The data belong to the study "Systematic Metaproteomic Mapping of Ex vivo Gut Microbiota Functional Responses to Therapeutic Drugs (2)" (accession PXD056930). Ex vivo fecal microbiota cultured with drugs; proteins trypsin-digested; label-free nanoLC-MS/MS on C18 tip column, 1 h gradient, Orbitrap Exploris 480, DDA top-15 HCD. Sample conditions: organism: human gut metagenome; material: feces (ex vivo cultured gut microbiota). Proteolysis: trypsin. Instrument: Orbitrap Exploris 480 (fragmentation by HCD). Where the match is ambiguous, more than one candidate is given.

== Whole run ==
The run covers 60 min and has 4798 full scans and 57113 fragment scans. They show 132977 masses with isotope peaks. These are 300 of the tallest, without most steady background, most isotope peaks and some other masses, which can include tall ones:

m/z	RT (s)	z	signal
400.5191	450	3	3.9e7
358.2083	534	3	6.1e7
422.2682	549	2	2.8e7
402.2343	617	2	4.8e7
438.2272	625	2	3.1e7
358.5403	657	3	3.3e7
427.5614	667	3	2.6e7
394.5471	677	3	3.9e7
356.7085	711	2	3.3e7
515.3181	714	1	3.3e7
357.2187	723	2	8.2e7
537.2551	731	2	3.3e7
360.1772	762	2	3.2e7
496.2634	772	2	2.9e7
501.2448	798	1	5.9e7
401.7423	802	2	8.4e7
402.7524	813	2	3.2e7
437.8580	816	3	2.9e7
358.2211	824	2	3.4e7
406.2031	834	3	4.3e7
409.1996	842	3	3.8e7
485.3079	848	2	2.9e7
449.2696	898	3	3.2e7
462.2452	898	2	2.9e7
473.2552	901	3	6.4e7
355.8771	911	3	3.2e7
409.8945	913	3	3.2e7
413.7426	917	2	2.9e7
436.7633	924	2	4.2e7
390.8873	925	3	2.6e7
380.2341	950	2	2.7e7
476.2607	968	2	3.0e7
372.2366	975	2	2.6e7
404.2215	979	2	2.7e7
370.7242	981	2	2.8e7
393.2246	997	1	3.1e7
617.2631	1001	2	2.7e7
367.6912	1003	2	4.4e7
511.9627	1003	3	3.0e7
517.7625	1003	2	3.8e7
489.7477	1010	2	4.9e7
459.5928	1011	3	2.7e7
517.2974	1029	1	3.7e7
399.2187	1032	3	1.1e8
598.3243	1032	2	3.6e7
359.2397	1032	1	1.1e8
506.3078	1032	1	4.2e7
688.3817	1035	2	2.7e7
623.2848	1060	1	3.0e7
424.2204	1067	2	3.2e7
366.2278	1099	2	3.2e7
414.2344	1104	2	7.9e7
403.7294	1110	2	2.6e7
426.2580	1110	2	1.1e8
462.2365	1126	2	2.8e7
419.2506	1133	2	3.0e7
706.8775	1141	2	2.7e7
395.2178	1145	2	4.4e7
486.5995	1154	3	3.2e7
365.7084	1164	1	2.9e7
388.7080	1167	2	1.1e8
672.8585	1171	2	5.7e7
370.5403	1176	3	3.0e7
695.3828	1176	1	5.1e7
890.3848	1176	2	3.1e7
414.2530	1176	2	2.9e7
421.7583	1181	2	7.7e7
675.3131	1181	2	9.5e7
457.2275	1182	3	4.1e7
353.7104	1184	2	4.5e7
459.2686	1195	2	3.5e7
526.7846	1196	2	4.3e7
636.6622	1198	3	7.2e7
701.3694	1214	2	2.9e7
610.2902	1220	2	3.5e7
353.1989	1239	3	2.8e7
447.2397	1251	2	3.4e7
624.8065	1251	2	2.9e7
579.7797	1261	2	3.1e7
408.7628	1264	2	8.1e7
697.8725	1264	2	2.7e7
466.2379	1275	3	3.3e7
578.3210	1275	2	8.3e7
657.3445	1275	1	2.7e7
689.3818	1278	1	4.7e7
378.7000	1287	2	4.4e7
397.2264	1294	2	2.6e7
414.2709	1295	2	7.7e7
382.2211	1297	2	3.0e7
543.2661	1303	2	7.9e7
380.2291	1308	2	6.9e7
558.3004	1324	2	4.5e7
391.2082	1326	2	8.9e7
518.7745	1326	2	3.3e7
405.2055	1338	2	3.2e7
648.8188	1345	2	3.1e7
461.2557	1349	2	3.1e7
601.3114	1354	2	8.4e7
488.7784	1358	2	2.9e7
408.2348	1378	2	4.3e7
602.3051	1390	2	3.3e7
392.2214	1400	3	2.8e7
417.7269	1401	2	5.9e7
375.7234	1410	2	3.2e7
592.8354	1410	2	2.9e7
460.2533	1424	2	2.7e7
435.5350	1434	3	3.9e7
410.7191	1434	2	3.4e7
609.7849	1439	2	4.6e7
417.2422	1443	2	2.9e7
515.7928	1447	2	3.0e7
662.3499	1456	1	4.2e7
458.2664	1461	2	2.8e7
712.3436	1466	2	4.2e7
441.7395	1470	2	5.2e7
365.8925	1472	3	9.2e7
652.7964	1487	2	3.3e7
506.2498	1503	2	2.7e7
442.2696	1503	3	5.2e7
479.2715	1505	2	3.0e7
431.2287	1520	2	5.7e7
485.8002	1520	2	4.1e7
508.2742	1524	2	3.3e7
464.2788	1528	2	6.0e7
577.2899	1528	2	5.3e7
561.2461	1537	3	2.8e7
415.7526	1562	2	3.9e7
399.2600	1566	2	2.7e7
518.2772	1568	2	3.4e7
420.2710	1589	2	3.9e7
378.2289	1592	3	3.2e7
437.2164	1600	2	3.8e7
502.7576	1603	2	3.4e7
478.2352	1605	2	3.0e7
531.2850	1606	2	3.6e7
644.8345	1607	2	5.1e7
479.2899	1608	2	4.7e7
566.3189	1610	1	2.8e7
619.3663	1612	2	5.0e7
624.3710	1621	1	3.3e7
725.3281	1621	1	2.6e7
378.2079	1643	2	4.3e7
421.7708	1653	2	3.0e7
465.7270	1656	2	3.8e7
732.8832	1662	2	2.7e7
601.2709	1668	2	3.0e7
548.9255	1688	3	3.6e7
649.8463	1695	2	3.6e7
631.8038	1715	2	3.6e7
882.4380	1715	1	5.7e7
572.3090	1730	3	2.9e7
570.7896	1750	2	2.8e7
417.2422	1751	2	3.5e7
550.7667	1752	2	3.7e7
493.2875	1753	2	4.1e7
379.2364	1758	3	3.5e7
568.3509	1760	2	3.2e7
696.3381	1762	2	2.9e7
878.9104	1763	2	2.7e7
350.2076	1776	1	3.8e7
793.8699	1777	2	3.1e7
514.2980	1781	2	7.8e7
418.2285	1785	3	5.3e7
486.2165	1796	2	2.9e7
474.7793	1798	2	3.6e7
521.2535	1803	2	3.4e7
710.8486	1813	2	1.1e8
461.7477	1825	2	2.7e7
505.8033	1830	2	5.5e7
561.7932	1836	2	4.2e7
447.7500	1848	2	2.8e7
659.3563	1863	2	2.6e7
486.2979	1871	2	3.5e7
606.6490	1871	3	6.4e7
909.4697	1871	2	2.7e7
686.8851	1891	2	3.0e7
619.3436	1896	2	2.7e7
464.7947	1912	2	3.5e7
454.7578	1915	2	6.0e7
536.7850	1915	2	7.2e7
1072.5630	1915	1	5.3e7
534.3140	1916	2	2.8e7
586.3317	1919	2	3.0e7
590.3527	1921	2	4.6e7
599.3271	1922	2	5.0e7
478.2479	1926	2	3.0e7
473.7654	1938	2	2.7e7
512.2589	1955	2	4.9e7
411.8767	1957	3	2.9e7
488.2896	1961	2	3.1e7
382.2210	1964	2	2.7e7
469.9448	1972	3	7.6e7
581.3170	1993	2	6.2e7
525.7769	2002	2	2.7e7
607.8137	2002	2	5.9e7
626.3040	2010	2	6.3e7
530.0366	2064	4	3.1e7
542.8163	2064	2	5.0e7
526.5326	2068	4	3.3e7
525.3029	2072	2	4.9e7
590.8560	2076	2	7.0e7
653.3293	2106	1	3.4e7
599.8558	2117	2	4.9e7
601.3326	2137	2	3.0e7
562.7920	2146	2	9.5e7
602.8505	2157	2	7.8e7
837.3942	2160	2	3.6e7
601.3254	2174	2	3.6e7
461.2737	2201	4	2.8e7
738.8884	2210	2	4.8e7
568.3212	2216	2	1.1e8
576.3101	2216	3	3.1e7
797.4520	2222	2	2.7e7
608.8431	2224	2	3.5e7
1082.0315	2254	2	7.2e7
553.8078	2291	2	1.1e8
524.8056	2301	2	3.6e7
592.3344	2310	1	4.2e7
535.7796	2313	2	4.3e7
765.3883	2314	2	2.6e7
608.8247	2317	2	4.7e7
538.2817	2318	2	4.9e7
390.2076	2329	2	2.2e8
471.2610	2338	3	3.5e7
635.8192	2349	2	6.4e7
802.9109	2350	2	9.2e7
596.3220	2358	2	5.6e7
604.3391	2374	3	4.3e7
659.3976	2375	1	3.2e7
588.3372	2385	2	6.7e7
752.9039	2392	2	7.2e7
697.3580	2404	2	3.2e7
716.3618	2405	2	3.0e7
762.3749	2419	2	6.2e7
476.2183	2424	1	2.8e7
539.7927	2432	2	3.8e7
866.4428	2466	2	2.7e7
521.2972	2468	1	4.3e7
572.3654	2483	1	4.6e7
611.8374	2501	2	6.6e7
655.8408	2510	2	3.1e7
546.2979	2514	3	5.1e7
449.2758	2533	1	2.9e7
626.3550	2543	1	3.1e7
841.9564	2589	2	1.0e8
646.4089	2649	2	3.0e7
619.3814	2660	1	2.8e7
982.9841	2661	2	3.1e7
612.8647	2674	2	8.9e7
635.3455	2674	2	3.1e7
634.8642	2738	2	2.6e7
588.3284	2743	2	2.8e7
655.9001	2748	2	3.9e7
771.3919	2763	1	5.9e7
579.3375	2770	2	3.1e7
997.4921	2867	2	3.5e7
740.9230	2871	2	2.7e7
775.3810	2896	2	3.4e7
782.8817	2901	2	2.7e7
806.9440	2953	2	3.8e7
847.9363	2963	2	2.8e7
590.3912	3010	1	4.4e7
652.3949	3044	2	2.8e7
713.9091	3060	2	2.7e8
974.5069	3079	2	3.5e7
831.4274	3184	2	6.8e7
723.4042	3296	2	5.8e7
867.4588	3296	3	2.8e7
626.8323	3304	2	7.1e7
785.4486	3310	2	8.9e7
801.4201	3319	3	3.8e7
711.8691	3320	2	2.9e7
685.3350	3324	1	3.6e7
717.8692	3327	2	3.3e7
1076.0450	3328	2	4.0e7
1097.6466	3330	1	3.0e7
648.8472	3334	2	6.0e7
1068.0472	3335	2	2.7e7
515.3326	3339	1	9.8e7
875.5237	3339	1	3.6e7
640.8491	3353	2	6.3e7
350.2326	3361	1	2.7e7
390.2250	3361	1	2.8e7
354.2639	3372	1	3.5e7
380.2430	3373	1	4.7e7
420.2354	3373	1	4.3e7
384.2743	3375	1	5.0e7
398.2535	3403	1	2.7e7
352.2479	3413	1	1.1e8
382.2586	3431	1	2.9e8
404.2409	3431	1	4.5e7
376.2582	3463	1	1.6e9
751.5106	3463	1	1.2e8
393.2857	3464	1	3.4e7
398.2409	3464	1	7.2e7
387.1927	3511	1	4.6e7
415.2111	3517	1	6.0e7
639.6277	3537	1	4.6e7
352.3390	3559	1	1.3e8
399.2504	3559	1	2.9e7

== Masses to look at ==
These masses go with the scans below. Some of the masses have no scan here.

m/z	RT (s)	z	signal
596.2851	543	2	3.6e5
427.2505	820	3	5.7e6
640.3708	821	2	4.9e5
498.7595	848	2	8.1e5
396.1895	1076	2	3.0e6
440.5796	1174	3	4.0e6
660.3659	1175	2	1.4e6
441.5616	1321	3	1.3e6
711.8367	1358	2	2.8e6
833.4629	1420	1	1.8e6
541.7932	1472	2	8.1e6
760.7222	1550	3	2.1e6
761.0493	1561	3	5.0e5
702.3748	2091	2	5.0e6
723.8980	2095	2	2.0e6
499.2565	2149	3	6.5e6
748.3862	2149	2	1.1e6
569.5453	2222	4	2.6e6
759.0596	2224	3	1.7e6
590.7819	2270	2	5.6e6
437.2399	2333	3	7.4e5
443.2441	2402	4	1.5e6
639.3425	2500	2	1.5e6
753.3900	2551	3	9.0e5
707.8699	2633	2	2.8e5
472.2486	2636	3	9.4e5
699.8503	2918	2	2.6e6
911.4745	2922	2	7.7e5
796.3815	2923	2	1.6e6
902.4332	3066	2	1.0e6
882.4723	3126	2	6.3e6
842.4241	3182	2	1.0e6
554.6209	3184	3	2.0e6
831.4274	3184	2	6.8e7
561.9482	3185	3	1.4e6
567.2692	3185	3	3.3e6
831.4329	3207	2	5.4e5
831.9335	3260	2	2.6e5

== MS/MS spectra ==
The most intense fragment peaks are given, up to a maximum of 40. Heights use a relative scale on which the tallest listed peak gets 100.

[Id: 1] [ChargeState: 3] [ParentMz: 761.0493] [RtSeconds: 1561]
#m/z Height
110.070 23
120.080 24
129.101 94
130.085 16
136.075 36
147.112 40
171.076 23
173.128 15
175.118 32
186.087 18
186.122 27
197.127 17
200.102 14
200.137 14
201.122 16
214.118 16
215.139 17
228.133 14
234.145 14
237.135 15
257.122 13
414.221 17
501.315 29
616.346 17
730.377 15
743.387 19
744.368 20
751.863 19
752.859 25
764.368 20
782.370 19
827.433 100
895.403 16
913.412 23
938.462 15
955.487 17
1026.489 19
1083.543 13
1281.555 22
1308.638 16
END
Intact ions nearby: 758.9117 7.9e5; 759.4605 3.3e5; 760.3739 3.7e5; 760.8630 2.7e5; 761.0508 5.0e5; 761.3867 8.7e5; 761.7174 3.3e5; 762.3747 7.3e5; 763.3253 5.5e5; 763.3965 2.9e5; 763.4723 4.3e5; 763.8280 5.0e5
Interpreted peaks: 175.118 [y1+ +R] | 501.315 [y4+ +NIV] | 616.346 [y5+ +N(+0.98)] | 730.377 [y6+ +N] | 827.433 [y7+ +P] | 414.221 [y7++] | 955.487 [y8+ +Q] | 1083.543 [y9+ +Q] | 237.135 [b2+ +VH] | 782.370 [b8+] | 913.412 [b9+ +M] | 1026.489 [b10+ +L] | 938.462 [y8-NH3+] | 764.368 [b8-H2O+] | 895.403 [b9-H2O+] | 1308.638 [b13-H2O+] | 197.127 [LT-H2O internal] | 200.102 [AQ internal] | 200.137 [NI-CO internal] | 215.139 [LT internal] | 228.133 [NI internal] | 257.122 [QQ internal] | 110.070 [imm H]
ID: VHTQTAGSMLTAQQPNN(+0.98)NIVR (confidence 0.80) / VHTQTAGSMLTAQQPN(+0.98)NNIVR (confidence 0.10) / VHTQTAGSMLTAQQPNNN(+0.98)IVR (confidence 0.10)
Too few site-determining ions to place the modification firmly.

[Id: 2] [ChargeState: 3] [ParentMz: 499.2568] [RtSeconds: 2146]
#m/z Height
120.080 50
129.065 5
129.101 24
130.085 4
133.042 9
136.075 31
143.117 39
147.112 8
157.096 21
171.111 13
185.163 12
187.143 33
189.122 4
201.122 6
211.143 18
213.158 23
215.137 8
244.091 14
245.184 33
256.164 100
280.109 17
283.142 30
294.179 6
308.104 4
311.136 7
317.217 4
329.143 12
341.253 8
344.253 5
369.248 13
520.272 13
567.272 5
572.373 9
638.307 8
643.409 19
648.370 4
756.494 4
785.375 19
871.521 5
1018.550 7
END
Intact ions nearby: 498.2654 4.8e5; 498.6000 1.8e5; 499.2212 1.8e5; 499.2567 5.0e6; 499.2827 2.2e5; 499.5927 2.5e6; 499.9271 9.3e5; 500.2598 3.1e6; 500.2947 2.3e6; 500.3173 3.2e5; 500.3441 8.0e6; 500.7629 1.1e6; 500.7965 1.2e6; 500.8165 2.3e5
Interpreted peaks: 147.112 [y1+ +K] | 294.179 [y2+ +F] | 520.272 [y4+ +PE] | 648.370 [y5+ +K] | 1018.550 [y9+] | 171.111 [b2+ +AV] | 129.101 [y1-H2O+] | 130.085 [y1-NH3+] | 143.117 [a2+] | 120.080 [imm F] | 133.042 [imm C(cam)]
ID: AVC(+57.02)FGEALKPEFK (confidence 0.99)

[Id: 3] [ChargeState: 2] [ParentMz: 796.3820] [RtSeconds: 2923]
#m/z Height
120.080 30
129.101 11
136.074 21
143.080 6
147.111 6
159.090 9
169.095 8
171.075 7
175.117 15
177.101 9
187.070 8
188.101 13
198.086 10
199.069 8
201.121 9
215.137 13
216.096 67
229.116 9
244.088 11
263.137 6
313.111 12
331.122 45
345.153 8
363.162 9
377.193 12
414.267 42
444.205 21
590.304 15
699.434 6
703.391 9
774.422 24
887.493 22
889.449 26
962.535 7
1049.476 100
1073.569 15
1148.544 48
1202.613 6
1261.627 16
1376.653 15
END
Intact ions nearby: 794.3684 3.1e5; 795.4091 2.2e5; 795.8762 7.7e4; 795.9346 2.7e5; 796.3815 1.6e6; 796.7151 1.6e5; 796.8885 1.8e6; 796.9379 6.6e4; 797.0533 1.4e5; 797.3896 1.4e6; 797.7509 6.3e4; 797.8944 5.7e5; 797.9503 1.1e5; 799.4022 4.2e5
Interpreted peaks: 175.117 [y1+ +R] | 377.193 [y3+ +AM] | 590.304 [y5+ +NV] | 703.391 [y6+ +I] | 774.422 [y7+ +A] | 889.449 [y8+ +D] | 1049.476 [y9+ +C(+57.02)] | 1148.544 [y10+ +V] | 1261.627 [y11+ +L] | 1376.653 [y12+ +D] | 216.096 [b2+ +NT] | 331.122 [b3+ +D] | 444.205 [b4+ +L] | 198.086 [b2-H2O+] | 199.069 [b2-NH3+] | 313.111 [b3-H2O+] | 188.101 [a2+] | 187.070 [DA internal] | 201.121 [DL-CO internal] | 229.116 [DL internal]
ID: NTDLVC(+57.02)DAINVAMR (confidence 0.99)

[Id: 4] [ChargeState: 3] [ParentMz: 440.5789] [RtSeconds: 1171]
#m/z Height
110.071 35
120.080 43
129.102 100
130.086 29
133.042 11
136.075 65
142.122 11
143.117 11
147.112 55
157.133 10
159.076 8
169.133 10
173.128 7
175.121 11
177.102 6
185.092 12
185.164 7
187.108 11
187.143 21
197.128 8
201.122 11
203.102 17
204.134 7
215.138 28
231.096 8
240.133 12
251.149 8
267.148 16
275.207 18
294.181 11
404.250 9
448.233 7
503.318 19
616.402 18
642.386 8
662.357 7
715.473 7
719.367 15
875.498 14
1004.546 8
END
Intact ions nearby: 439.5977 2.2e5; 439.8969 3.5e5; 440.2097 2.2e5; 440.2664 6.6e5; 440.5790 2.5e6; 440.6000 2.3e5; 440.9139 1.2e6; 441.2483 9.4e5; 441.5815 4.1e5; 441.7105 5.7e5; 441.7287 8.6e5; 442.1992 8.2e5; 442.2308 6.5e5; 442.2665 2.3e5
Interpreted peaks: 147.112 [y1+ +K] | 275.207 [y2+ +K] | 404.250 [y3+ +E] | 503.318 [y4+ +V] | 616.402 [y5+ +I] | 715.473 [y6+ +V] | 875.498 [y7+ +C(+57.02)] | 1004.546 [y8+ +E] | 215.138 [b2+ +LT] | 129.102 [y1-H2O+] | 130.086 [y1-NH3+] | 197.128 [b2-H2O+] | 187.143 [a2+] | 133.042 [imm C(cam)]
ID: LTTEC(+57.02)VIVEKK (confidence 0.99)

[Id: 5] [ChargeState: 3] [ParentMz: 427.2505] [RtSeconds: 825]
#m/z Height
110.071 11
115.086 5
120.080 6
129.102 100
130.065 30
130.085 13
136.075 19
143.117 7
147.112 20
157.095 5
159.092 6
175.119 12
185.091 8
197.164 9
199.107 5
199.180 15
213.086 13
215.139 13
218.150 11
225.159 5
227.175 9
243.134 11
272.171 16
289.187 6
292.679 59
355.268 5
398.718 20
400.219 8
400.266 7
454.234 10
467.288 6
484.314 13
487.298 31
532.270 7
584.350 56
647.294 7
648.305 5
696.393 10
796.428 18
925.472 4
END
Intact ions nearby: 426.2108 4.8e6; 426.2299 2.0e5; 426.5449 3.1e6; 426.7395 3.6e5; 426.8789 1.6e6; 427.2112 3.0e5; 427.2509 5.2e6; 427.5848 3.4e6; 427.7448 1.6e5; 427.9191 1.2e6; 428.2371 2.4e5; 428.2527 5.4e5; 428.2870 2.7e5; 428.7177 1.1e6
Interpreted peaks: 175.119 [y1+ +R] | 272.171 [y2+ +P] | 400.266 [y3+ +K] | 487.298 [y4+ +S] | 584.350 [y5+ +P] | 292.679 [y5++] | 796.428 [y7+ +PD] | 398.718 [y7++] | 925.472 [y8+ +E] | 355.268 [b3+ +KLI] | 484.314 [b4+ +E] | 696.393 [b6+ +PD] | 454.234 [y8-H2O++] | 225.159 [b2-NH3+] | 467.288 [b4-NH3+] | 157.095 [PS-CO internal] | 185.091 [PS internal] | 199.180 [LI-CO internal] | 213.086 [PD internal] | 215.139 [IE-CO internal] | 227.175 [LI internal] | 243.134 [IE internal]
ID: KLIEPDPSKPR (confidence 0.99)

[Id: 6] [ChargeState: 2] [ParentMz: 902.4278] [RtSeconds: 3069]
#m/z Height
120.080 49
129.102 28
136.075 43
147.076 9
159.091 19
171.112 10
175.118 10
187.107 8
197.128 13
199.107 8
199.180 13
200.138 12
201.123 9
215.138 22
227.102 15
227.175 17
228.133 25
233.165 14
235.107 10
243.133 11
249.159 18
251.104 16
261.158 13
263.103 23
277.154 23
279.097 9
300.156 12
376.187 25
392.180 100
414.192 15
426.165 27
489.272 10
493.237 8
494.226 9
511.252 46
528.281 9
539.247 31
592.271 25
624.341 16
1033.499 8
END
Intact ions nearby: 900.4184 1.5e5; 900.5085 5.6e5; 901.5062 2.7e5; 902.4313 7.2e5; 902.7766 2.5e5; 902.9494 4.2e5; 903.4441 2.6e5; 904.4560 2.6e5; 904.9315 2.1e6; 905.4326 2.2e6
Interpreted peaks: nothing assigned
ID: unidentified

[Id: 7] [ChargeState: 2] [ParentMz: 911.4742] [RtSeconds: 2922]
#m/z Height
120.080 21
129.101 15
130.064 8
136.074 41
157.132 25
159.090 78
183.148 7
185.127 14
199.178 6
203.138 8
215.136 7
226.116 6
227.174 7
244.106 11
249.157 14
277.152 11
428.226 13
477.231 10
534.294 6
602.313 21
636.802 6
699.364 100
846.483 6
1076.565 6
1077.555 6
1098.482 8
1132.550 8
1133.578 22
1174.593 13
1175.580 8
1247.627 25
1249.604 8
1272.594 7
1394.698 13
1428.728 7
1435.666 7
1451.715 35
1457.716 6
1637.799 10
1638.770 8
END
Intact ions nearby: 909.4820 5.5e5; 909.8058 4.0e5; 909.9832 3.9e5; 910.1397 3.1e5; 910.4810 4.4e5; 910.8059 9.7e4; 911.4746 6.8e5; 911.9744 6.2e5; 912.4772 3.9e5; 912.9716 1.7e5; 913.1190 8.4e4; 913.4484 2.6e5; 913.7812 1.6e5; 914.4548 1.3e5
Interpreted peaks: 203.138 [y2+ +LA] | 846.483 [y8+] | 1076.565 [y10+ +TE] | 1133.578 [y11+ +G] | 1247.627 [y12+ +N] | 1394.698 [y13+ +F] | 1451.715 [y14+ +G] | 1637.799 [y15+ +W] | 185.127 [b2+ +AI] | 428.226 [b4+ +WG] | 1132.550 [b10+] | 157.132 [a2+] | 226.116 [PGA internal] | 244.106 [WG internal] | 249.157 [YL-CO internal] | 277.152 [YL internal] | 120.080 [imm F] | 136.074 [imm Y] | 159.090 [imm W]
ID: AIWGFNGTERPGAVYLA (confidence 0.90)

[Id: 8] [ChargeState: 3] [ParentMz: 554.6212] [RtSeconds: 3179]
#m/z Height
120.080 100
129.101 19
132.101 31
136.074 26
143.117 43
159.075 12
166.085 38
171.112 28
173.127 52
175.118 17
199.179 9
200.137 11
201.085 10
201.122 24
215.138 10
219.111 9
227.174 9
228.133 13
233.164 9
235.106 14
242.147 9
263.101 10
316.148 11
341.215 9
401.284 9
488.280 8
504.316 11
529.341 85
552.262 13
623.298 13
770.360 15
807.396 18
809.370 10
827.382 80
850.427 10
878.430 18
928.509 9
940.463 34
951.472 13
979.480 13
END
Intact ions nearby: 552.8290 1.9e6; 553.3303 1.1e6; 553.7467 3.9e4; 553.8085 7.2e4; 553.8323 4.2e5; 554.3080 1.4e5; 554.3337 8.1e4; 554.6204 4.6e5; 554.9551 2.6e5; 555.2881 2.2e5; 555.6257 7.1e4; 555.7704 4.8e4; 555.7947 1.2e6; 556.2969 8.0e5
Interpreted peaks: 175.118 [y1+ +R] | 401.284 [y3+ +LL] | 529.341 [y5+ +GA] | 928.509 [y9+] | 201.122 [b2+ +SL] | 316.148 [b3+ +D] | 173.127 [a2+] | 242.147 [IGA internal] | 120.080 [imm F]
ID: SLDFAEAGDNIGALLR (confidence 0.90)

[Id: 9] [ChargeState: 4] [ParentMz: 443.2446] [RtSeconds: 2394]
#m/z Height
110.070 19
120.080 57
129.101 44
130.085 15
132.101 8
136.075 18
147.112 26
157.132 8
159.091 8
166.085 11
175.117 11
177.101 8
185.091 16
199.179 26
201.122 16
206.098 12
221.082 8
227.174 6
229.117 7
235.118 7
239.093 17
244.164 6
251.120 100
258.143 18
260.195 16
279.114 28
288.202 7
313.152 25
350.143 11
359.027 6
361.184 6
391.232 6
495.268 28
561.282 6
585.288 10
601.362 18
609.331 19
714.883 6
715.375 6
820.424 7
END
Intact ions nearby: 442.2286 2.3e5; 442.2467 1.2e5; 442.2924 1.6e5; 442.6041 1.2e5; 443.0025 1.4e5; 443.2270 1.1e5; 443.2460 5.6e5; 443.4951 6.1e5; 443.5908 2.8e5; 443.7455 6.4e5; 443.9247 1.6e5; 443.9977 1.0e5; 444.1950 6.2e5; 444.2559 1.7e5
Interpreted peaks: 147.112 [y1+ +K] | 260.195 [y2+ +L] | 609.331 [y5+ +PHD] | 561.282 [y9++] | 714.883 [y12++ +PPL] | 227.174 [b2+ +LL] | 129.101 [y1-H2O+] | 130.085 [y1-NH3+] | 820.424 [y14-NH3++] | 199.179 [a2+] | 350.143 [PHD internal] | 110.070 [imm H] | 120.080 [imm F]
ID: LLDPPLHEFVPHDLK (confidence 0.90)

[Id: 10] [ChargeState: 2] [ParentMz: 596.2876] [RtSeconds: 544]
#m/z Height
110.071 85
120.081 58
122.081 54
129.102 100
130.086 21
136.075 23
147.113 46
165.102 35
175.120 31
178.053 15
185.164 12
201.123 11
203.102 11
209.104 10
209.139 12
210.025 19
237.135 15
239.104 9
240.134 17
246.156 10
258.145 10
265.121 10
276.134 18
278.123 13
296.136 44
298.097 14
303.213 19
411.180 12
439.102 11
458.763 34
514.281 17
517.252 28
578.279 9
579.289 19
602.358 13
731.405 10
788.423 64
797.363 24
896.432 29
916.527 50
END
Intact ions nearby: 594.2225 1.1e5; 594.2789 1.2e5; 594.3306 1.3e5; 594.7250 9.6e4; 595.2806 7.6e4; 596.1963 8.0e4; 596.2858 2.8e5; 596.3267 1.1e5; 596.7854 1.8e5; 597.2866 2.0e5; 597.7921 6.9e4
Interpreted peaks: 147.113 [y1+ +K] | 797.363 [y6+] | 896.432 [y7+ +V] | 517.252 [y8++ +H] | 296.136 [b3+ +SAH] | 129.102 [y1-H2O+] | 130.086 [y1-NH3+] | 258.145 [y2-H2O+] | 278.123 [b3-H2O+] | 110.071 [imm H] | 136.075 [imm Y]
ID: SAHVEYQTEK (confidence 0.85)

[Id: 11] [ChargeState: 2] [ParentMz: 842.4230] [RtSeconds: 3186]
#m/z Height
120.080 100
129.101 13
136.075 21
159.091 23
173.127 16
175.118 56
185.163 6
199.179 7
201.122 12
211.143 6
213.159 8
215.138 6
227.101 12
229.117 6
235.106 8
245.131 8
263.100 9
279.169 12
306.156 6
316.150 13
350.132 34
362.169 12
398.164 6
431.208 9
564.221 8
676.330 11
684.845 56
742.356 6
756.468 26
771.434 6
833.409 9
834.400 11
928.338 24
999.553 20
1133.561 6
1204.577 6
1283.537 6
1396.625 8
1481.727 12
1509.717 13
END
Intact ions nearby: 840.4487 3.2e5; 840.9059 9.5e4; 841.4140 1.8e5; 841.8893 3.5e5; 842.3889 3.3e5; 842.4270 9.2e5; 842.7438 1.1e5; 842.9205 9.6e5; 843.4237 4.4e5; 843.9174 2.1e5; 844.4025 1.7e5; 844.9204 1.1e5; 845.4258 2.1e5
Interpreted peaks: 175.118 [y1+ +R] | 756.468 [y7+] | 999.553 [y10+ +AGD] | 684.845 [y13++ +FAE(+21.98)] | 742.356 [y14++ +D] | 201.122 [b2+ +SL] | 316.150 [b3+ +D] | 1283.537 [b13+] | 1396.625 [b14+ +L] | 1509.717 [b15+ +L] | 1204.577 [y12-NH3+] | 676.330 [y13-NH3++] | 173.127 [a2+] | 833.409 [prec-H2O++] | 229.117 [LD internal] | 235.106 [DF-CO internal] | 263.100 [DF internal] | 120.080 [imm F]
ID: SLDFAEAGDNIGALLR + a sodium ion in place of a proton (+21.982 Da) (site open) (confidence 0.40)

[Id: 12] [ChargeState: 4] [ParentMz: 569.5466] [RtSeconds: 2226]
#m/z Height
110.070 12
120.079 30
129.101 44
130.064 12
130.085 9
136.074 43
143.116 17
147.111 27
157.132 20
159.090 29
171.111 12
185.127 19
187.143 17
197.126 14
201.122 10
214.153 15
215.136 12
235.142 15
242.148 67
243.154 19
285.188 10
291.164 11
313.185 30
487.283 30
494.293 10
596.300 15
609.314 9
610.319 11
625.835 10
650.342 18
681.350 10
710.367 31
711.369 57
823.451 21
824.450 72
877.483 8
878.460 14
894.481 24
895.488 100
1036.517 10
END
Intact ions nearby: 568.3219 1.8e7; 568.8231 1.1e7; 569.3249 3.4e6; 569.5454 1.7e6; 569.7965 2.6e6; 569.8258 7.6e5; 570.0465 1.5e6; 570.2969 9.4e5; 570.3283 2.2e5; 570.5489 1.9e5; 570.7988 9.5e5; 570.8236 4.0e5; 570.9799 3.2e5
Interpreted peaks: 147.111 [y1+ +K] | 291.164 [y3+ +GS] | 487.283 [y5+ +PV] | 650.342 [y6+ +Y] | 1036.517 [y9+ +EEK] | 625.835 [y11++ +TI] | 242.148 [b2+ +QL] | 681.350 [b17+++] | 710.367 [b18+++ +S] | 129.101 [y1-H2O+] | 130.085 [y1-NH3+] | 235.142 [y5-H2O++] | 596.300 [b5-NH3+] | 878.460 [b7-H2O+] | 214.153 [a2+] | 136.074 [imm Y] | 159.090 [imm W]
ID: QLKQDPWETIEEKYPVGSK (confidence 0.90)

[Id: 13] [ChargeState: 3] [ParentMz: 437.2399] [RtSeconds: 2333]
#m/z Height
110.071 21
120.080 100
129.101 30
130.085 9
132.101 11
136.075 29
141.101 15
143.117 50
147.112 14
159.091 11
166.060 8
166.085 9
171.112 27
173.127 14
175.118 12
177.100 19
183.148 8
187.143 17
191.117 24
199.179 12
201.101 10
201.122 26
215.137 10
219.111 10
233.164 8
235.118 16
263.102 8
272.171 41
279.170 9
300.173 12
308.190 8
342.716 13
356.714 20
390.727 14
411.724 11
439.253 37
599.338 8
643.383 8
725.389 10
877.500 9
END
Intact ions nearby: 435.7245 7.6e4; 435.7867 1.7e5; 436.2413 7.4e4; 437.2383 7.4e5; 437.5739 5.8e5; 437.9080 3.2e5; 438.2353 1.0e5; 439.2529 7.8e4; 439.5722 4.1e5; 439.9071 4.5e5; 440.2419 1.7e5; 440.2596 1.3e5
Interpreted peaks: 166.085 [y1+ +F] | 279.170 [y2+ +L] | 643.383 [y5+ +KVH] | 390.727 [y6++ +H] | 877.500 [y7+ +P] | 439.253 [y7++] | 171.112 [b2+ +VA] | 143.117 [a2+] | 191.117 [AF-CO internal] | 219.111 [AF internal] | 235.118 [PH internal] | 263.102 [FD internal] | 599.338 [PHKVH internal] | 110.071 [imm H] | 120.080 [imm F]
ID: VAFDPHKVHLF (confidence 0.99)

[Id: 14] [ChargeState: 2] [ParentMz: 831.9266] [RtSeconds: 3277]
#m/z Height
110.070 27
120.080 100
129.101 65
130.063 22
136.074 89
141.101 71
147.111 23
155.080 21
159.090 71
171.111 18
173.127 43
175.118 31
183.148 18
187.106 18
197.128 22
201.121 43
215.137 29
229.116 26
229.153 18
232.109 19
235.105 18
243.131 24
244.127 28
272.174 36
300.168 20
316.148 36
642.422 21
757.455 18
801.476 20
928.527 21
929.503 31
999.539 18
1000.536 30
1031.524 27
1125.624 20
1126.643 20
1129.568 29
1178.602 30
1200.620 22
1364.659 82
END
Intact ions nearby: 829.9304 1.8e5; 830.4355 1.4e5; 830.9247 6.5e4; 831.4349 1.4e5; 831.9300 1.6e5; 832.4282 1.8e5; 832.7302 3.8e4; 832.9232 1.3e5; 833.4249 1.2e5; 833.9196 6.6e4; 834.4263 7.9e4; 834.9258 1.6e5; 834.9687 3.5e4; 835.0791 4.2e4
Relative to scan 8, this peptide measures about 1.00 Da heavier. Shared peaks include that scan's b2+, b3+ and y1+. Moved by the same mass: that scan's y9+ to 929.503.
Interpreted peaks: 175.118 [y1+ +R] | 642.422 [y6+] | 757.455 [y7+ +N(+0.98)] | 929.503 [y9+ +GD] | 1000.536 [y10+ +A] | 1129.568 [y11+ +E] | 1200.620 [y12+ +A] | 201.121 [b2+ +SL] | 316.148 [b3+ +D] | 173.127 [a2+] | 120.080 [imm F]
ID: SLDFAEAGDN(+0.98)IGALLR (confidence 0.90)

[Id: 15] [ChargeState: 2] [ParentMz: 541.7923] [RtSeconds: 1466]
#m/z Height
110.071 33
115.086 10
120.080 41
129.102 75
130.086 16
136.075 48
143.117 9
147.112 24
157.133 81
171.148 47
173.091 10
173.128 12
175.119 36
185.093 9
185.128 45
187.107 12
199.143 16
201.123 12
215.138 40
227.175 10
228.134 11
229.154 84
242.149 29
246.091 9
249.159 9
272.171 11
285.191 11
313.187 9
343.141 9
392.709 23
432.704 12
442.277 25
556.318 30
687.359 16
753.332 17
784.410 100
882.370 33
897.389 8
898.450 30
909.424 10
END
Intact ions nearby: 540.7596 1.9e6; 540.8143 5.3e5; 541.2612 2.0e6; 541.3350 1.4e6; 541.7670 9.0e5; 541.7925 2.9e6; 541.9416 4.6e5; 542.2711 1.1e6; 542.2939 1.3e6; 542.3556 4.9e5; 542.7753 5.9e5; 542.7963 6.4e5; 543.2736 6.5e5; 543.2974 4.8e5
Interpreted peaks: 175.119 [y1+ +R] | 442.277 [y4+ +PVA] | 556.318 [y5+ +N] | 687.359 [y6+ +M] | 784.410 [y7+ +P] | 392.709 [y7++] | 898.450 [y8+ +N] | 185.128 [b2+ +AL] | 157.133 [a2+] | 343.141 [NPM internal]
ID: ALNPMNPVAR (confidence 0.98)

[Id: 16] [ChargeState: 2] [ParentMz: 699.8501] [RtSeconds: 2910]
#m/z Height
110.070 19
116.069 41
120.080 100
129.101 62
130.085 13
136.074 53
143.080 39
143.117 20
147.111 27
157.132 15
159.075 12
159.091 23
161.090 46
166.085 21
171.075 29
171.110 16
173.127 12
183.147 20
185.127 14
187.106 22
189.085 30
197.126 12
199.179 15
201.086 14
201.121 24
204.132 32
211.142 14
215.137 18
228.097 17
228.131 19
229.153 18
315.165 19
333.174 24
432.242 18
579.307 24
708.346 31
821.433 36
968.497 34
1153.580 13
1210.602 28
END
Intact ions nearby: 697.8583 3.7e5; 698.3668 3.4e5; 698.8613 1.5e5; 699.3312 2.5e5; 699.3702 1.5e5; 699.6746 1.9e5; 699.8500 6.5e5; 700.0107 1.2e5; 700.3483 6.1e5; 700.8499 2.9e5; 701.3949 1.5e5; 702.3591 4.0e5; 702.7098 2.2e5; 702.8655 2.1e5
Interpreted peaks: 147.111 [y1+ +K] | 204.132 [y2+ +G] | 333.174 [y3+ +E] | 432.242 [y4+ +V] | 579.307 [y5+ +F] | 708.346 [y6+ +E] | 821.433 [y7+ +L] | 968.497 [y8+ +F] | 1153.580 [y11+ +GGA] | 1210.602 [y12+ +G] | 189.085 [b2+ +ST] | 129.101 [y1-H2O+] | 130.085 [y1-NH3+] | 187.106 [y2-NH3+] | 315.165 [y3-H2O+] | 171.075 [b2-H2O+] | 228.097 [b3-H2O+] | 161.090 [a2+] | 159.075 [TG internal] | 120.080 [imm F]
ID: STGGGAFLEFVEGK (confidence 0.99)

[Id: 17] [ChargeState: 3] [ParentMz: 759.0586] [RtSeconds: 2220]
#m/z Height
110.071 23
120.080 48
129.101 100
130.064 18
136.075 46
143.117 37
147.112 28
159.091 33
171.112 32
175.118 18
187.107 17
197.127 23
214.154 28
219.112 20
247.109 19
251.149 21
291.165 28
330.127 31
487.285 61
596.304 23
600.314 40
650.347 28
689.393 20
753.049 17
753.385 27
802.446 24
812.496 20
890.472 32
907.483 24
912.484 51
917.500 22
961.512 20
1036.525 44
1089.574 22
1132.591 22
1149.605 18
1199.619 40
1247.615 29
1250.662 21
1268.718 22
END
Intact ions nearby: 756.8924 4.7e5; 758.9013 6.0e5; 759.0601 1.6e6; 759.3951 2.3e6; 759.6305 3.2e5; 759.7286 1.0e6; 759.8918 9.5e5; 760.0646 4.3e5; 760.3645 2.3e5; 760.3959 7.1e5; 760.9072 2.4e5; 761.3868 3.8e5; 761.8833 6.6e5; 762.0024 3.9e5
Same neutral mass as scan 12, in a different charge state and at about the same time. Shared peaks include that scan's y1+, y3+, y5+, y6+ and y9+.
Interpreted peaks: 147.112 [y1+ +K] | 291.165 [y3+ +GS] | 487.285 [y5+ +PV] | 650.347 [y6+ +Y] | 907.483 [y8+ +EK] | 1036.525 [y9+ +E] | 1149.605 [y10+ +I] | 1250.662 [y11+ +T] | 129.101 [y1-H2O+] | 187.107 [y4-NH3++] | 1132.591 [y10-NH3+] | 596.304 [b5-NH3+] | 214.154 [a2+] | 753.049 [prec-H2O+++] | 753.385 [prec-NH3+++] | 197.127 [PV internal] | 136.075 [imm Y] | 159.091 [imm W]
ID: QLKQDPWETIEEKYPVGSK (confidence 0.90)
Probable co-eluting peptide: VDDVQAAIDTTIEK (2+), giving 330.127 [b3+] | 890.472 [y8+] | 961.512 [y9+] | 1089.574 [y10+]

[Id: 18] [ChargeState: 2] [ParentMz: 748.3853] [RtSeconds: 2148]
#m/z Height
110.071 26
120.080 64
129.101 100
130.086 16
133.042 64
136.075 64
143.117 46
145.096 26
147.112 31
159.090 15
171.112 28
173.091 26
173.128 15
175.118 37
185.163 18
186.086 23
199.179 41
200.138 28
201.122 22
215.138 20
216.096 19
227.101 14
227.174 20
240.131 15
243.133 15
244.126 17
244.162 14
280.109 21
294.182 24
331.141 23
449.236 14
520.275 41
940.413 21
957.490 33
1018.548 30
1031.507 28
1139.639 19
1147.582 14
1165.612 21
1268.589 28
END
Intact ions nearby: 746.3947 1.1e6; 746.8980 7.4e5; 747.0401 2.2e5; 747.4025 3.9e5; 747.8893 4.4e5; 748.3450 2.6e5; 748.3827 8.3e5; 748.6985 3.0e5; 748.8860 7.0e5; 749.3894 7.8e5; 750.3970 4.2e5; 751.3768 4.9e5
The same neutral mass as scan 2, at another charge and at about the same time. The peaks in common include scan 2's b2+, y1+, y2+, y4+ and y9+.
Interpreted peaks: 147.112 [y1+ +K] | 294.182 [y2+ +F] | 520.275 [y4+ +PE] | 1018.548 [y9+] | 1165.612 [y10+ +F] | 171.112 [b2+ +AV] | 331.141 [b3+ +C(+57.02)] | 129.101 [y1-H2O+] | 130.086 [y1-NH3+] | 143.117 [a2+] | 120.080 [imm F] | 133.042 [imm C(cam)]
ID: AVC(+57.02)FGEALKPEFK (confidence 0.99)

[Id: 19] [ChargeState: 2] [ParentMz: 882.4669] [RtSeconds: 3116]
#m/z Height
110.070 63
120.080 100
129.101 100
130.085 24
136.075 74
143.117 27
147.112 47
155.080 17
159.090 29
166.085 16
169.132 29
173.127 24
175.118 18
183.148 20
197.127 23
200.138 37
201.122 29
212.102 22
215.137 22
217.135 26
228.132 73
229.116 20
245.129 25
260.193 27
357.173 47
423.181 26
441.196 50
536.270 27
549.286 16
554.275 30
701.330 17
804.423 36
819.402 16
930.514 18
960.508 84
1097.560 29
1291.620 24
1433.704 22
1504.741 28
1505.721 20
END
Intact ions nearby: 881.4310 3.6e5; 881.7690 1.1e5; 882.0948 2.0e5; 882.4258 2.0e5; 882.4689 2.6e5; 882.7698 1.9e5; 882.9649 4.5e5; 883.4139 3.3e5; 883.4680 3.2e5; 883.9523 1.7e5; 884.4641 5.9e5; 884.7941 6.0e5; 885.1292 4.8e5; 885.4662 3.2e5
Interpreted peaks: 147.112 [y1+ +K] | 260.193 [y2+ +L] | 960.508 [y9+] | 1097.560 [y10+ +H] | 549.286 [y10++] | 441.196 [b4+] | 554.275 [b5+ +L] | 804.423 [b7+ +LH] | 1291.620 [b11+] | 1433.704 [b13+ +AA] | 1504.741 [b14+ +A] | 129.101 [y1-H2O+] | 130.085 [y1-NH3+] | 423.181 [b4-H2O+] | 536.270 [b5-H2O+] | 197.127 [a2+] | 201.122 [LD-CO internal] | 215.137 [TL internal] | 229.116 [LD internal] | 110.070 [imm H] | 120.080 [imm F]
ID: (-17.03)-QLDTLLHPQFDAAALK (confidence 0.99)

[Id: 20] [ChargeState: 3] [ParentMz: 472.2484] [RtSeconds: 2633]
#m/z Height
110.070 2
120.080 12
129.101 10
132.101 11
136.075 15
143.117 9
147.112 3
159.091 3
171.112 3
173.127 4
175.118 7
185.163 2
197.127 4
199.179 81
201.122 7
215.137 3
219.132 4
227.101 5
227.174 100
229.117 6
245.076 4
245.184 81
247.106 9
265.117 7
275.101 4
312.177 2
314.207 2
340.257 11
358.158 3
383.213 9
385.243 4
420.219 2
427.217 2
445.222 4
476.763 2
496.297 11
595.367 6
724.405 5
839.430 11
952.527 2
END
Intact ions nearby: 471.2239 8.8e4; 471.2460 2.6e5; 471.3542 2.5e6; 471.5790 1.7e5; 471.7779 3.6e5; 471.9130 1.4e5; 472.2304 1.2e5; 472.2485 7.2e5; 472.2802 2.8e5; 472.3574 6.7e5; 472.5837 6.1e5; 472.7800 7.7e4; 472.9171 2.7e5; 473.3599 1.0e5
Interpreted peaks: 175.118 [y1+ +R] | 312.177 [y2+ +H] | 383.213 [y3+ +A] | 496.297 [y4+ +I] | 595.367 [y5+ +V] | 724.405 [y6+ +E] | 839.430 [y7+ +D] | 420.219 [y7++] | 952.527 [y8+ +I] | 476.763 [y8++] | 275.101 [b2-H2O+] | 265.117 [a2+] | 110.070 [imm H] | 136.075 [imm Y]
ID: EYGLIDEVIAHR (confidence 0.99)

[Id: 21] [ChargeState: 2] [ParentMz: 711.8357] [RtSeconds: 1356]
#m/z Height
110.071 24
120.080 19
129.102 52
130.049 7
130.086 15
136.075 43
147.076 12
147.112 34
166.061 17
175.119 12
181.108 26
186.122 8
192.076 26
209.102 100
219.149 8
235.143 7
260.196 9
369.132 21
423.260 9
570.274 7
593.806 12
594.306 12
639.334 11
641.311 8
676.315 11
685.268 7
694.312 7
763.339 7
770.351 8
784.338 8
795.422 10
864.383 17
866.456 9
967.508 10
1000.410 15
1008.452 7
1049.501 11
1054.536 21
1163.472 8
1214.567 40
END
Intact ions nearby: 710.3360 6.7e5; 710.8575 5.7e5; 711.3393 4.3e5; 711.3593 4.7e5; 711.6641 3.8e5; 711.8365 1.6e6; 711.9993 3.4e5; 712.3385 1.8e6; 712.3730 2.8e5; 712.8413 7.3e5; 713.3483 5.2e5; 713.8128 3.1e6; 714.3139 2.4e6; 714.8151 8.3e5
Interpreted peaks: 147.112 [y1+ +K] | 260.196 [y2+ +I] | 423.260 [y3+ +Y] | 639.334 [y5+ +TD] | 795.422 [y7+ +GV] | 866.456 [y8+ +A] | 967.508 [y9+ +T] | 1054.536 [y10+ +S] | 1214.567 [y11+ +C(+57.02)] | 676.315 [y12++ +H] | 209.102 [b2+ +AH] | 369.132 [b3+ +C(+57.02)] | 685.268 [b7+] | 784.338 [b8+ +V] | 1000.410 [b10+ +TD] | 1163.472 [b11+ +Y] | 129.102 [y1-H2O+] | 130.086 [y1-NH3+] | 181.108 [a2+] | 110.071 [imm H] | 136.075 [imm Y]
ID: AHC(+57.02)STAGVTDYIK (confidence 0.99)

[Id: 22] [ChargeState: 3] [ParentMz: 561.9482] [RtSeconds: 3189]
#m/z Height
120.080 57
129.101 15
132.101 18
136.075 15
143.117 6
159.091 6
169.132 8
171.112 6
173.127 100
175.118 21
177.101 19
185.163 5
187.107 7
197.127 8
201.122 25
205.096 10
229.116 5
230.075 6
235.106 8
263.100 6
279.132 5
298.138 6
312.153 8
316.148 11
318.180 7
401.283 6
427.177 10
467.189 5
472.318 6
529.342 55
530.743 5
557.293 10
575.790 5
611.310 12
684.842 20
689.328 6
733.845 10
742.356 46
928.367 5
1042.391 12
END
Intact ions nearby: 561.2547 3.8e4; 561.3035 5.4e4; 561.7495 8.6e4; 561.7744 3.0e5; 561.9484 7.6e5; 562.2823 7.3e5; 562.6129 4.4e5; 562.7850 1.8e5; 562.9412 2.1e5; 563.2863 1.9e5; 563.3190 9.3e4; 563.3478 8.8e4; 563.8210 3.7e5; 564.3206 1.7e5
Compared with scan 8, this peptide measures about 21.98 Da heavier. The peaks in common include scan 8's b2+, b3+, y1+, y3+ and y5+.
Interpreted peaks: 175.118 [y1+ +R] | 401.283 [y3+ +LL] | 472.318 [y4+ +A] | 529.342 [y5+ +G] | 575.790 [y11++] | 611.310 [y12++ +A] | 684.842 [y13++ +F] | 742.356 [y14++ +D] | 201.122 [b2+ +SL] | 316.148 [b3+ +D] | 928.367 [b9+] | 1042.391 [b10+ +N] | 733.845 [y14-NH3++] | 298.138 [b3-H2O+] | 173.127 [a2+] | 143.117 [IG-CO internal] | 171.112 [IG internal] | 229.116 [LD internal] | 235.106 [DF-CO internal] | 263.100 [DF internal] | 120.080 [imm F]
ID: SLDFAEAGDNIGALLR plus a sodium ion in place of a proton (+21.982 Da), site not determined (confidence 0.90)

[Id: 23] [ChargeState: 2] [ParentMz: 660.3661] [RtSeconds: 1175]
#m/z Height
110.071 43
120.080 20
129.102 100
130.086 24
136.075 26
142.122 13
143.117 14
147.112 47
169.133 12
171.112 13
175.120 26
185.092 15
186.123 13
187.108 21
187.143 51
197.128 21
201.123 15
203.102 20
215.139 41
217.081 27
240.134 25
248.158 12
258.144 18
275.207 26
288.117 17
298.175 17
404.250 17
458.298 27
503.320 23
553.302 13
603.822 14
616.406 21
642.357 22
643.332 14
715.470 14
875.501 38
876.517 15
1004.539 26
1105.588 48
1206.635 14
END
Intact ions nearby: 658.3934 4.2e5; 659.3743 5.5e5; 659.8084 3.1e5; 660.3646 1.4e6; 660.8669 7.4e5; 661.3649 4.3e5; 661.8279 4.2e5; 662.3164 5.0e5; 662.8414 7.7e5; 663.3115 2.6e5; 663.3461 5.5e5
Same neutral mass as scan 4, at another charge and at about the same time. Recurring here: that scan's y1+, y2+, y3+, y4+, y5+, y6+, y7+ and y8+.
Interpreted peaks: 147.112 [y1+ +K] | 275.207 [y2+ +K] | 404.250 [y3+ +E] | 503.320 [y4+ +V] | 616.406 [y5+ +I] | 715.470 [y6+ +V] | 875.501 [y7+ +C(+57.02)] | 1004.539 [y8+ +E] | 1105.588 [y9+ +T] | 553.302 [y9++] | 1206.635 [y10+ +T] | 603.822 [y10++] | 215.139 [b2+ +LT] | 129.102 [y1-H2O+] | 130.086 [y1-NH3+] | 197.128 [b2-H2O+] | 298.175 [b3-H2O+] | 187.143 [a2+] | 185.092 [TT-H2O internal] | 203.102 [TT internal] | 240.134 [EK-H2O internal] | 258.144 [EK internal]
ID: LTTEC(+57.02)VIVEKK (confidence 0.99)

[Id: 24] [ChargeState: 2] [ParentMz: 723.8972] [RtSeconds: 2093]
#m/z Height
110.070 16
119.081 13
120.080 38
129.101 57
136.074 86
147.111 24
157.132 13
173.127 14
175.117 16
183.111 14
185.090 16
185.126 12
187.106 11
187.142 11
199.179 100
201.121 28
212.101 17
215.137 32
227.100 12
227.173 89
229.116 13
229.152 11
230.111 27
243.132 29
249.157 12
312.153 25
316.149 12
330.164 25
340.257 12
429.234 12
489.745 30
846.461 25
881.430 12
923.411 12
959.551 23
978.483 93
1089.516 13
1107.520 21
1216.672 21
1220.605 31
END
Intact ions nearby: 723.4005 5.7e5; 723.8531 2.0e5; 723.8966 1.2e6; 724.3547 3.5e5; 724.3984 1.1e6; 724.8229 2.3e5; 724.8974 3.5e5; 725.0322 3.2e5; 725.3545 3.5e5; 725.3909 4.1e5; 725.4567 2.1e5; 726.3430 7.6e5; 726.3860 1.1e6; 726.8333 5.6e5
Interpreted peaks: 147.111 [y1+ +K] | 881.430 [y7+] | 978.483 [y8+ +P] | 489.745 [y8++] | 1107.520 [y9+ +E] | 1220.605 [y10+ +I] | 227.173 [b2+ +LI] | 340.257 [b3+ +I] | 129.101 [y1-H2O+] | 1089.516 [y9-H2O+] | 199.179 [a2+] | 173.127 [LS-CO internal] | 183.111 [LS-H2O internal] | 201.121 [LS internal] | 212.101 [PN internal] | 215.137 [IE-CO internal] | 227.100 [EP internal] | 243.132 [IE internal] | 136.074 [imm Y]
ID: LIIEPNYEQLSK (confidence 0.90)

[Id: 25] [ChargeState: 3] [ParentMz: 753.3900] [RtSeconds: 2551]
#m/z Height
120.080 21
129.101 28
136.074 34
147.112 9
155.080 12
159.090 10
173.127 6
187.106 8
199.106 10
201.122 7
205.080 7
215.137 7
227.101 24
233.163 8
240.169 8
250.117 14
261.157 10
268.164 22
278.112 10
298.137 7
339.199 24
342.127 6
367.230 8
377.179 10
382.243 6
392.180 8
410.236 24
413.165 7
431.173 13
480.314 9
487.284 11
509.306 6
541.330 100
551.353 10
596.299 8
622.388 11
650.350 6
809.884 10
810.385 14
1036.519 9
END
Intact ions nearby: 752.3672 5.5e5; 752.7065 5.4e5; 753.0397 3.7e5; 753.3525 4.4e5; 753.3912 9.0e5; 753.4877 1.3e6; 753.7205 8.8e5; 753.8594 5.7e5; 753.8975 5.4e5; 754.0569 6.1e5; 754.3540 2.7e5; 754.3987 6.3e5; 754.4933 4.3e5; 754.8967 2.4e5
Against scan 17, this peptide measures about 17.01 Da lighter. Recurring here: that scan's y1+, y5+, y6+ and y9+.
Interpreted peaks: 147.112 [y1+ +K] | 487.284 [y5+] | 650.350 [y6+ +Y] | 1036.519 [y9+ +EEK] | 596.299 [b5+] | 129.101 [y1-H2O+] | 187.106 [y4-NH3++] | 136.074 [imm Y] | 159.090 [imm W]
ID: (-17.03)-QLKQDPWETIEEKYPVGSK (confidence 0.90)

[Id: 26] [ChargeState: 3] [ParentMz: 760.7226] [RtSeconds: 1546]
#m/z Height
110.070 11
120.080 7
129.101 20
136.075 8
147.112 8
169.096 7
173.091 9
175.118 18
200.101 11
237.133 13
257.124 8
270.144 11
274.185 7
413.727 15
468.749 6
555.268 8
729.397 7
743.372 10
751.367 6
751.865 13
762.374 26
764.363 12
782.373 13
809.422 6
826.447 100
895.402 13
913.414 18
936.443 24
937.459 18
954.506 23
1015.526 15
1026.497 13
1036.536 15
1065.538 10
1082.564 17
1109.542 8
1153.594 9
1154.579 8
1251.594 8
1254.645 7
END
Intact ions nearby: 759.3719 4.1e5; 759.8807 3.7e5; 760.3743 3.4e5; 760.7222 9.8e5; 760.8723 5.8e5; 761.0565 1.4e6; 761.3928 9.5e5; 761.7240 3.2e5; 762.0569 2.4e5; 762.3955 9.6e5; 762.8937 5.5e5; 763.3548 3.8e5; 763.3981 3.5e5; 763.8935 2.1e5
Interpreted peaks: 175.118 [y1+ +R] | 274.185 [y2+ +V] | 729.397 [y6+] | 826.447 [y7+ +P] | 413.727 [y7++] | 954.506 [y8+ +Q] | 1082.564 [y9+ +Q] | 1153.594 [y10+ +A] | 1254.645 [y11+ +T] | 237.133 [b2+ +VH] | 782.373 [b8+] | 913.414 [b9+ +M] | 1026.497 [b10+ +L] | 809.422 [y7-NH3+] | 1065.538 [y9-NH3+] | 764.363 [b8-H2O+] | 895.402 [b9-H2O+] | 1109.542 [b11-H2O+] | 555.268 [b11-H2O++] | 173.091 [TA internal] | 200.101 [AQ internal] | 257.124 [QQ internal] | 110.070 [imm H]
ID: VHTQTAGSMLTAQQPNNNIVR (confidence 0.99)

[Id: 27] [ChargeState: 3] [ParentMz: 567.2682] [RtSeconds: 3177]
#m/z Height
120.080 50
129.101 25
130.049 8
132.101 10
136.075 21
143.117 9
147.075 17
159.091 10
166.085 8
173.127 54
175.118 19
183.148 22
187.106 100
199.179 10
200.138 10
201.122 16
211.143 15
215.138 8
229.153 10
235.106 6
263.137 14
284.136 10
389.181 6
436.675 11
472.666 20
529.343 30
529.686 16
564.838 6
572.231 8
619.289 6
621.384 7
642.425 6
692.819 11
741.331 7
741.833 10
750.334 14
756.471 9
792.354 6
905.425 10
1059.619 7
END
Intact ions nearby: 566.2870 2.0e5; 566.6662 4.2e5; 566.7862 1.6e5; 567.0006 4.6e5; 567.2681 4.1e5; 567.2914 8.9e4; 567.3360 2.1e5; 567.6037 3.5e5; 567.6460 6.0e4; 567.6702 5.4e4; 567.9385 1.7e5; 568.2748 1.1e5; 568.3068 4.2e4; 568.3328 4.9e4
Interpreted peaks: 175.118 [y1+ +R] | 529.343 [y5+] | 642.425 [y6+ +I] | 756.471 [y7+ +N] | 619.289 [y12++] | 692.819 [y13++ +F] | 750.334 [y14++ +D] | 201.122 [b2+ +SL] | 741.331 [y14-H2O++] | 741.833 [y14-NH3++] | 173.127 [a2+] | 120.080 [imm F]
ID: SLDFAEAGDNIGALLR with a calcium ion in place of two protons (+37.947 Da) (unlocalised) (confidence 0.40)

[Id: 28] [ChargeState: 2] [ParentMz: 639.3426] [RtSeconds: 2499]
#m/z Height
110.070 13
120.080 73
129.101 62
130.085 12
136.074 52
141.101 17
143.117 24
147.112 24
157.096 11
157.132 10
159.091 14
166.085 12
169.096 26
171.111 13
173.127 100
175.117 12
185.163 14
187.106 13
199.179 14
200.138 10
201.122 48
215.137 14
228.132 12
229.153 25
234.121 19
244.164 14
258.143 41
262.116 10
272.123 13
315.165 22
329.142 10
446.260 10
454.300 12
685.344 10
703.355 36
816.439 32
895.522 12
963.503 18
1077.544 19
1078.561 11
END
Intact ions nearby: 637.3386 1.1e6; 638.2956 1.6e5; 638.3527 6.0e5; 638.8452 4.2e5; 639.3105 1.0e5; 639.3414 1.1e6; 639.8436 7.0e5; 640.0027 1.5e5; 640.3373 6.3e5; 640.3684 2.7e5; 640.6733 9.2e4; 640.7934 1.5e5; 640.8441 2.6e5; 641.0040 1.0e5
Interpreted peaks: 147.112 [y1+ +K] | 446.260 [y4+ +AVE] | 703.355 [y6+ +EQ] | 816.439 [y7+ +I] | 963.503 [y8+ +F] | 1077.544 [y9+ +N] | 201.122 [b2+ +SL] | 315.165 [b3+ +N] | 129.101 [y1-H2O+] | 130.085 [y1-NH3+] | 258.143 [y2-H2O+] | 685.344 [y6-H2O+] | 173.127 [a2+] | 143.117 [AV-CO internal] | 171.111 [AV internal] | 200.138 [LN-CO internal] | 228.132 [LN internal] | 234.121 [NF-CO internal] | 262.116 [NF internal] | 329.142 [EQA internal] | 120.080 [imm F]
ID: SLNFIEQAVEK (confidence 0.99)

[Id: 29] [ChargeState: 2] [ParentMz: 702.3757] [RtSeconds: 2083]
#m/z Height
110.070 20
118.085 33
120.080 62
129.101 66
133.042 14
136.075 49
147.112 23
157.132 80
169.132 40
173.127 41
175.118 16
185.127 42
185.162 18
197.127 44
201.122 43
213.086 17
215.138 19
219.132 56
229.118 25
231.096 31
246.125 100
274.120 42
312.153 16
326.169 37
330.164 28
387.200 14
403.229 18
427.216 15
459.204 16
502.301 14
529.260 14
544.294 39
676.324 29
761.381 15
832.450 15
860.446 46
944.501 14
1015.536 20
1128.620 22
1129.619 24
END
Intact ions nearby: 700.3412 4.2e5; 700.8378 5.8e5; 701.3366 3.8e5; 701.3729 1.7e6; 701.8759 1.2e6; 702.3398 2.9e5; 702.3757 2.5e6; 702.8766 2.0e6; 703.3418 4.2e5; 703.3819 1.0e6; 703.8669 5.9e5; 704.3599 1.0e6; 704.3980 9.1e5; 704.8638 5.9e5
Interpreted peaks: 147.112 [y1+ +K] | 403.229 [y5+] | 502.301 [y6+ +V] | 944.501 [y10+] | 1015.536 [y11+ +A] | 1128.620 [y12+ +L] | 274.120 [b2+ +C(+57.02)I] | 387.200 [b3+ +L] | 129.101 [y1-H2O+] | 201.122 [y2-NH3+] | 133.042 [a1+] | 246.125 [a2+] | 1129.619 [y12+ M+1]
ID: C(+57.02)ILAEDVVVGAGAK picked at isotope +2 (confidence 0.90)

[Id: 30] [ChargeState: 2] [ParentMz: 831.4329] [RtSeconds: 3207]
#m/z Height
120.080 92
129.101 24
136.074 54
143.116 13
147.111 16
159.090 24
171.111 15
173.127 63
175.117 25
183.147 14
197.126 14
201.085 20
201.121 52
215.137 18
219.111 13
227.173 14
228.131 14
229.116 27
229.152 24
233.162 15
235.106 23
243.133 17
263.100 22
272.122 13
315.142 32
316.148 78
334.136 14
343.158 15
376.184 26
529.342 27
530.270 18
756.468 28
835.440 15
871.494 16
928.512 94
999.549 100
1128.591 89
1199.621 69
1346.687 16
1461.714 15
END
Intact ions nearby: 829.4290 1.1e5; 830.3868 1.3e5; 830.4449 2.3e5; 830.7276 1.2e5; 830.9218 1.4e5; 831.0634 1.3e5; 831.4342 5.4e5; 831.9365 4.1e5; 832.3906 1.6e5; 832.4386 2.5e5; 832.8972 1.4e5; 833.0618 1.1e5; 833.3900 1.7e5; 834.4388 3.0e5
The same neutral mass as scan 8, in a different charge state and at about the same time. Recurring here: scan 8's b2+, b3+, y1+, y5+ and y9+.
Interpreted peaks: 175.117 [y1+ +R] | 529.342 [y5+] | 756.468 [y7+ +NI] | 871.494 [y8+ +D] | 928.512 [y9+ +G] | 999.549 [y10+ +A] | 1128.591 [y11+ +E] | 1199.621 [y12+ +A] | 1346.687 [y13+ +F] | 1461.714 [y14+ +D] | 201.121 [b2+ +SL] | 316.148 [b3+ +D] | 173.127 [a2+] | 143.116 [IG-CO internal] | 171.111 [IG internal] | 201.085 [AE internal] | 219.111 [FA internal] | 227.173 [LL internal] | 228.131 [NI internal] | 229.116 [LD internal] | 235.106 [DF-CO internal] | 263.100 [DF internal] | 272.122 [AEA internal] | 334.136 [DFA internal] | 343.158 [DNI internal] | 376.184 [LDF internal] | 120.080 [imm F]
ID: SLDFAEAGDNIGALLR (confidence 0.99)

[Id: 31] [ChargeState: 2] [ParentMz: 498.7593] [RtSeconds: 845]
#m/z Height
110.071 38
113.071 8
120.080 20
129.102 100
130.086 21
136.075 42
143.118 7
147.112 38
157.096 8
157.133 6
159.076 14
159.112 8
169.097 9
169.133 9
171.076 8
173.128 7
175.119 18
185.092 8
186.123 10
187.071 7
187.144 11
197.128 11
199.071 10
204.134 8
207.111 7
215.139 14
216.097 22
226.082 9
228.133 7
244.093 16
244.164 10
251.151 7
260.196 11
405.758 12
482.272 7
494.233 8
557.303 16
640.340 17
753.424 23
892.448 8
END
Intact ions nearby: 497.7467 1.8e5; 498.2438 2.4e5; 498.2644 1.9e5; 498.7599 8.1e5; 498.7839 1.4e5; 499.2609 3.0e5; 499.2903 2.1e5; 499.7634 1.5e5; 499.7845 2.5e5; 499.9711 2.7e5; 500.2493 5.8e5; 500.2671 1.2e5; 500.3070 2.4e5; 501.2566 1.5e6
Interpreted peaks: 147.112 [y1+ +K] | 260.196 [y2+ +L] | 640.340 [y5+ +NEH] | 753.424 [y6+ +L] | 244.093 [b2+ +NE] | 129.102 [y1-H2O+] | 130.086 [y1-NH3+] | 226.082 [b2-H2O+] | 216.097 [a2+] | 494.233 [LNEH internal] | 110.071 [imm H]
ID: NELNEHLK (confidence 0.98)

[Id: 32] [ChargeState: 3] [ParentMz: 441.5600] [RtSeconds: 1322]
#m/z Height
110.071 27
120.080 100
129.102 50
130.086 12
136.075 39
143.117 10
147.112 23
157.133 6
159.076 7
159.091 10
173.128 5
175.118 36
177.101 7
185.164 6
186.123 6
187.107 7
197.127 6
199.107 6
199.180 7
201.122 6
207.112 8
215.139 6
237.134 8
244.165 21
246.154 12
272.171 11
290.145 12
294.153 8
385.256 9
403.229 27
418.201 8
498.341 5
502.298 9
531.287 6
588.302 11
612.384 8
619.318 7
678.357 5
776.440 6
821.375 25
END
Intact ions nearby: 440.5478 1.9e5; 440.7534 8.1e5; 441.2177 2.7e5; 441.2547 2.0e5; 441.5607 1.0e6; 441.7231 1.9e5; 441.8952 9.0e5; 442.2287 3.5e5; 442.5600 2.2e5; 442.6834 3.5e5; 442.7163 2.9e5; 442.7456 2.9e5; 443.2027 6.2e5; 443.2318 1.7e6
Interpreted peaks: 175.118 [y1+ +R] | 290.145 [y2+ +D] | 403.229 [y3+ +I] | 502.298 [y4+ +V] | 588.302 [y10++] | 619.318 [b5+] | 821.375 [b7+ +SD] | 120.080 [imm F]
ID: FTRVDSDVIDR (confidence 0.99)

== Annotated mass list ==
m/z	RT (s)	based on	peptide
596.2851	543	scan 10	SAHVEYQTEK
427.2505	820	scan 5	KLIEPDPSKPR
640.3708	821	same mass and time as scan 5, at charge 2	KLIEPDPSKPR
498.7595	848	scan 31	NELNEHLK
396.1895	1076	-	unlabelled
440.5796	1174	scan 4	LTTEC(+57.02)VIVEKK
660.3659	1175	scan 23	LTTEC(+57.02)VIVEKK
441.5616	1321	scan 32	FTRVDSDVIDR
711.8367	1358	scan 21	AHC(+57.02)STAGVTDYIK
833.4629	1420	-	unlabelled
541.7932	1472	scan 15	ALNPMNPVAR
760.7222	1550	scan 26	VHTQTAGSMLTAQQPNNNIVR
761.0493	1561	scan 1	VHTQTAGSMLTAQQPNN(+0.98)NIVR (site uncertain)
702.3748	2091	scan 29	C(+57.02)ILAEDVVVGAGAK picked at isotope +2
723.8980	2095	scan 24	LIIEPNYEQLSK
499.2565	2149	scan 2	AVC(+57.02)FGEALKPEFK
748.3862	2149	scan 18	AVC(+57.02)FGEALKPEFK
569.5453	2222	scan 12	QLKQDPWETIEEKYPVGSK
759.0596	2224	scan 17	QLKQDPWETIEEKYPVGSK
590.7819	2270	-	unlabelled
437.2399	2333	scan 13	VAFDPHKVHLF
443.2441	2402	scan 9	LLDPPLHEFVPHDLK
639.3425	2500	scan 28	SLNFIEQAVEK
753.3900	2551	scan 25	(-17.03)-QLKQDPWETIEEKYPVGSK
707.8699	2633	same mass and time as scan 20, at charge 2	EYGLIDEVIAHR
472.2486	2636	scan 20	EYGLIDEVIAHR
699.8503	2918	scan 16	STGGGAFLEFVEGK
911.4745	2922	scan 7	AIWGFNGTERPGAVYLA
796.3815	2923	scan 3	NTDLVC(+57.02)DAINVAMR
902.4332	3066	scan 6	unlabelled
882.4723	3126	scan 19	(-17.03)-QLDTLLHPQFDAAALK
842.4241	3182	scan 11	SLDFAEAGDNIGALLR, carrying a sodium ion in place of a proton (+21.982 Da) at an undetermined site (only a guess)
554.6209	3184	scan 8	SLDFAEAGDNIGALLR
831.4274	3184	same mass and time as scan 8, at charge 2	SLDFAEAGDNIGALLR
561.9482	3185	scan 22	SLDFAEAGDNIGALLR and a sodium ion in place of a proton (+21.982 Da), position not fixed by the fragments
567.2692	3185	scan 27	SLDFAEAGDNIGALLR and a calcium ion in place of two protons (+37.947 Da), position not fixed by the fragments (only a guess)
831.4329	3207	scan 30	SLDFAEAGDNIGALLR
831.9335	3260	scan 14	SLDFAEAGDN(+0.98)IGALLR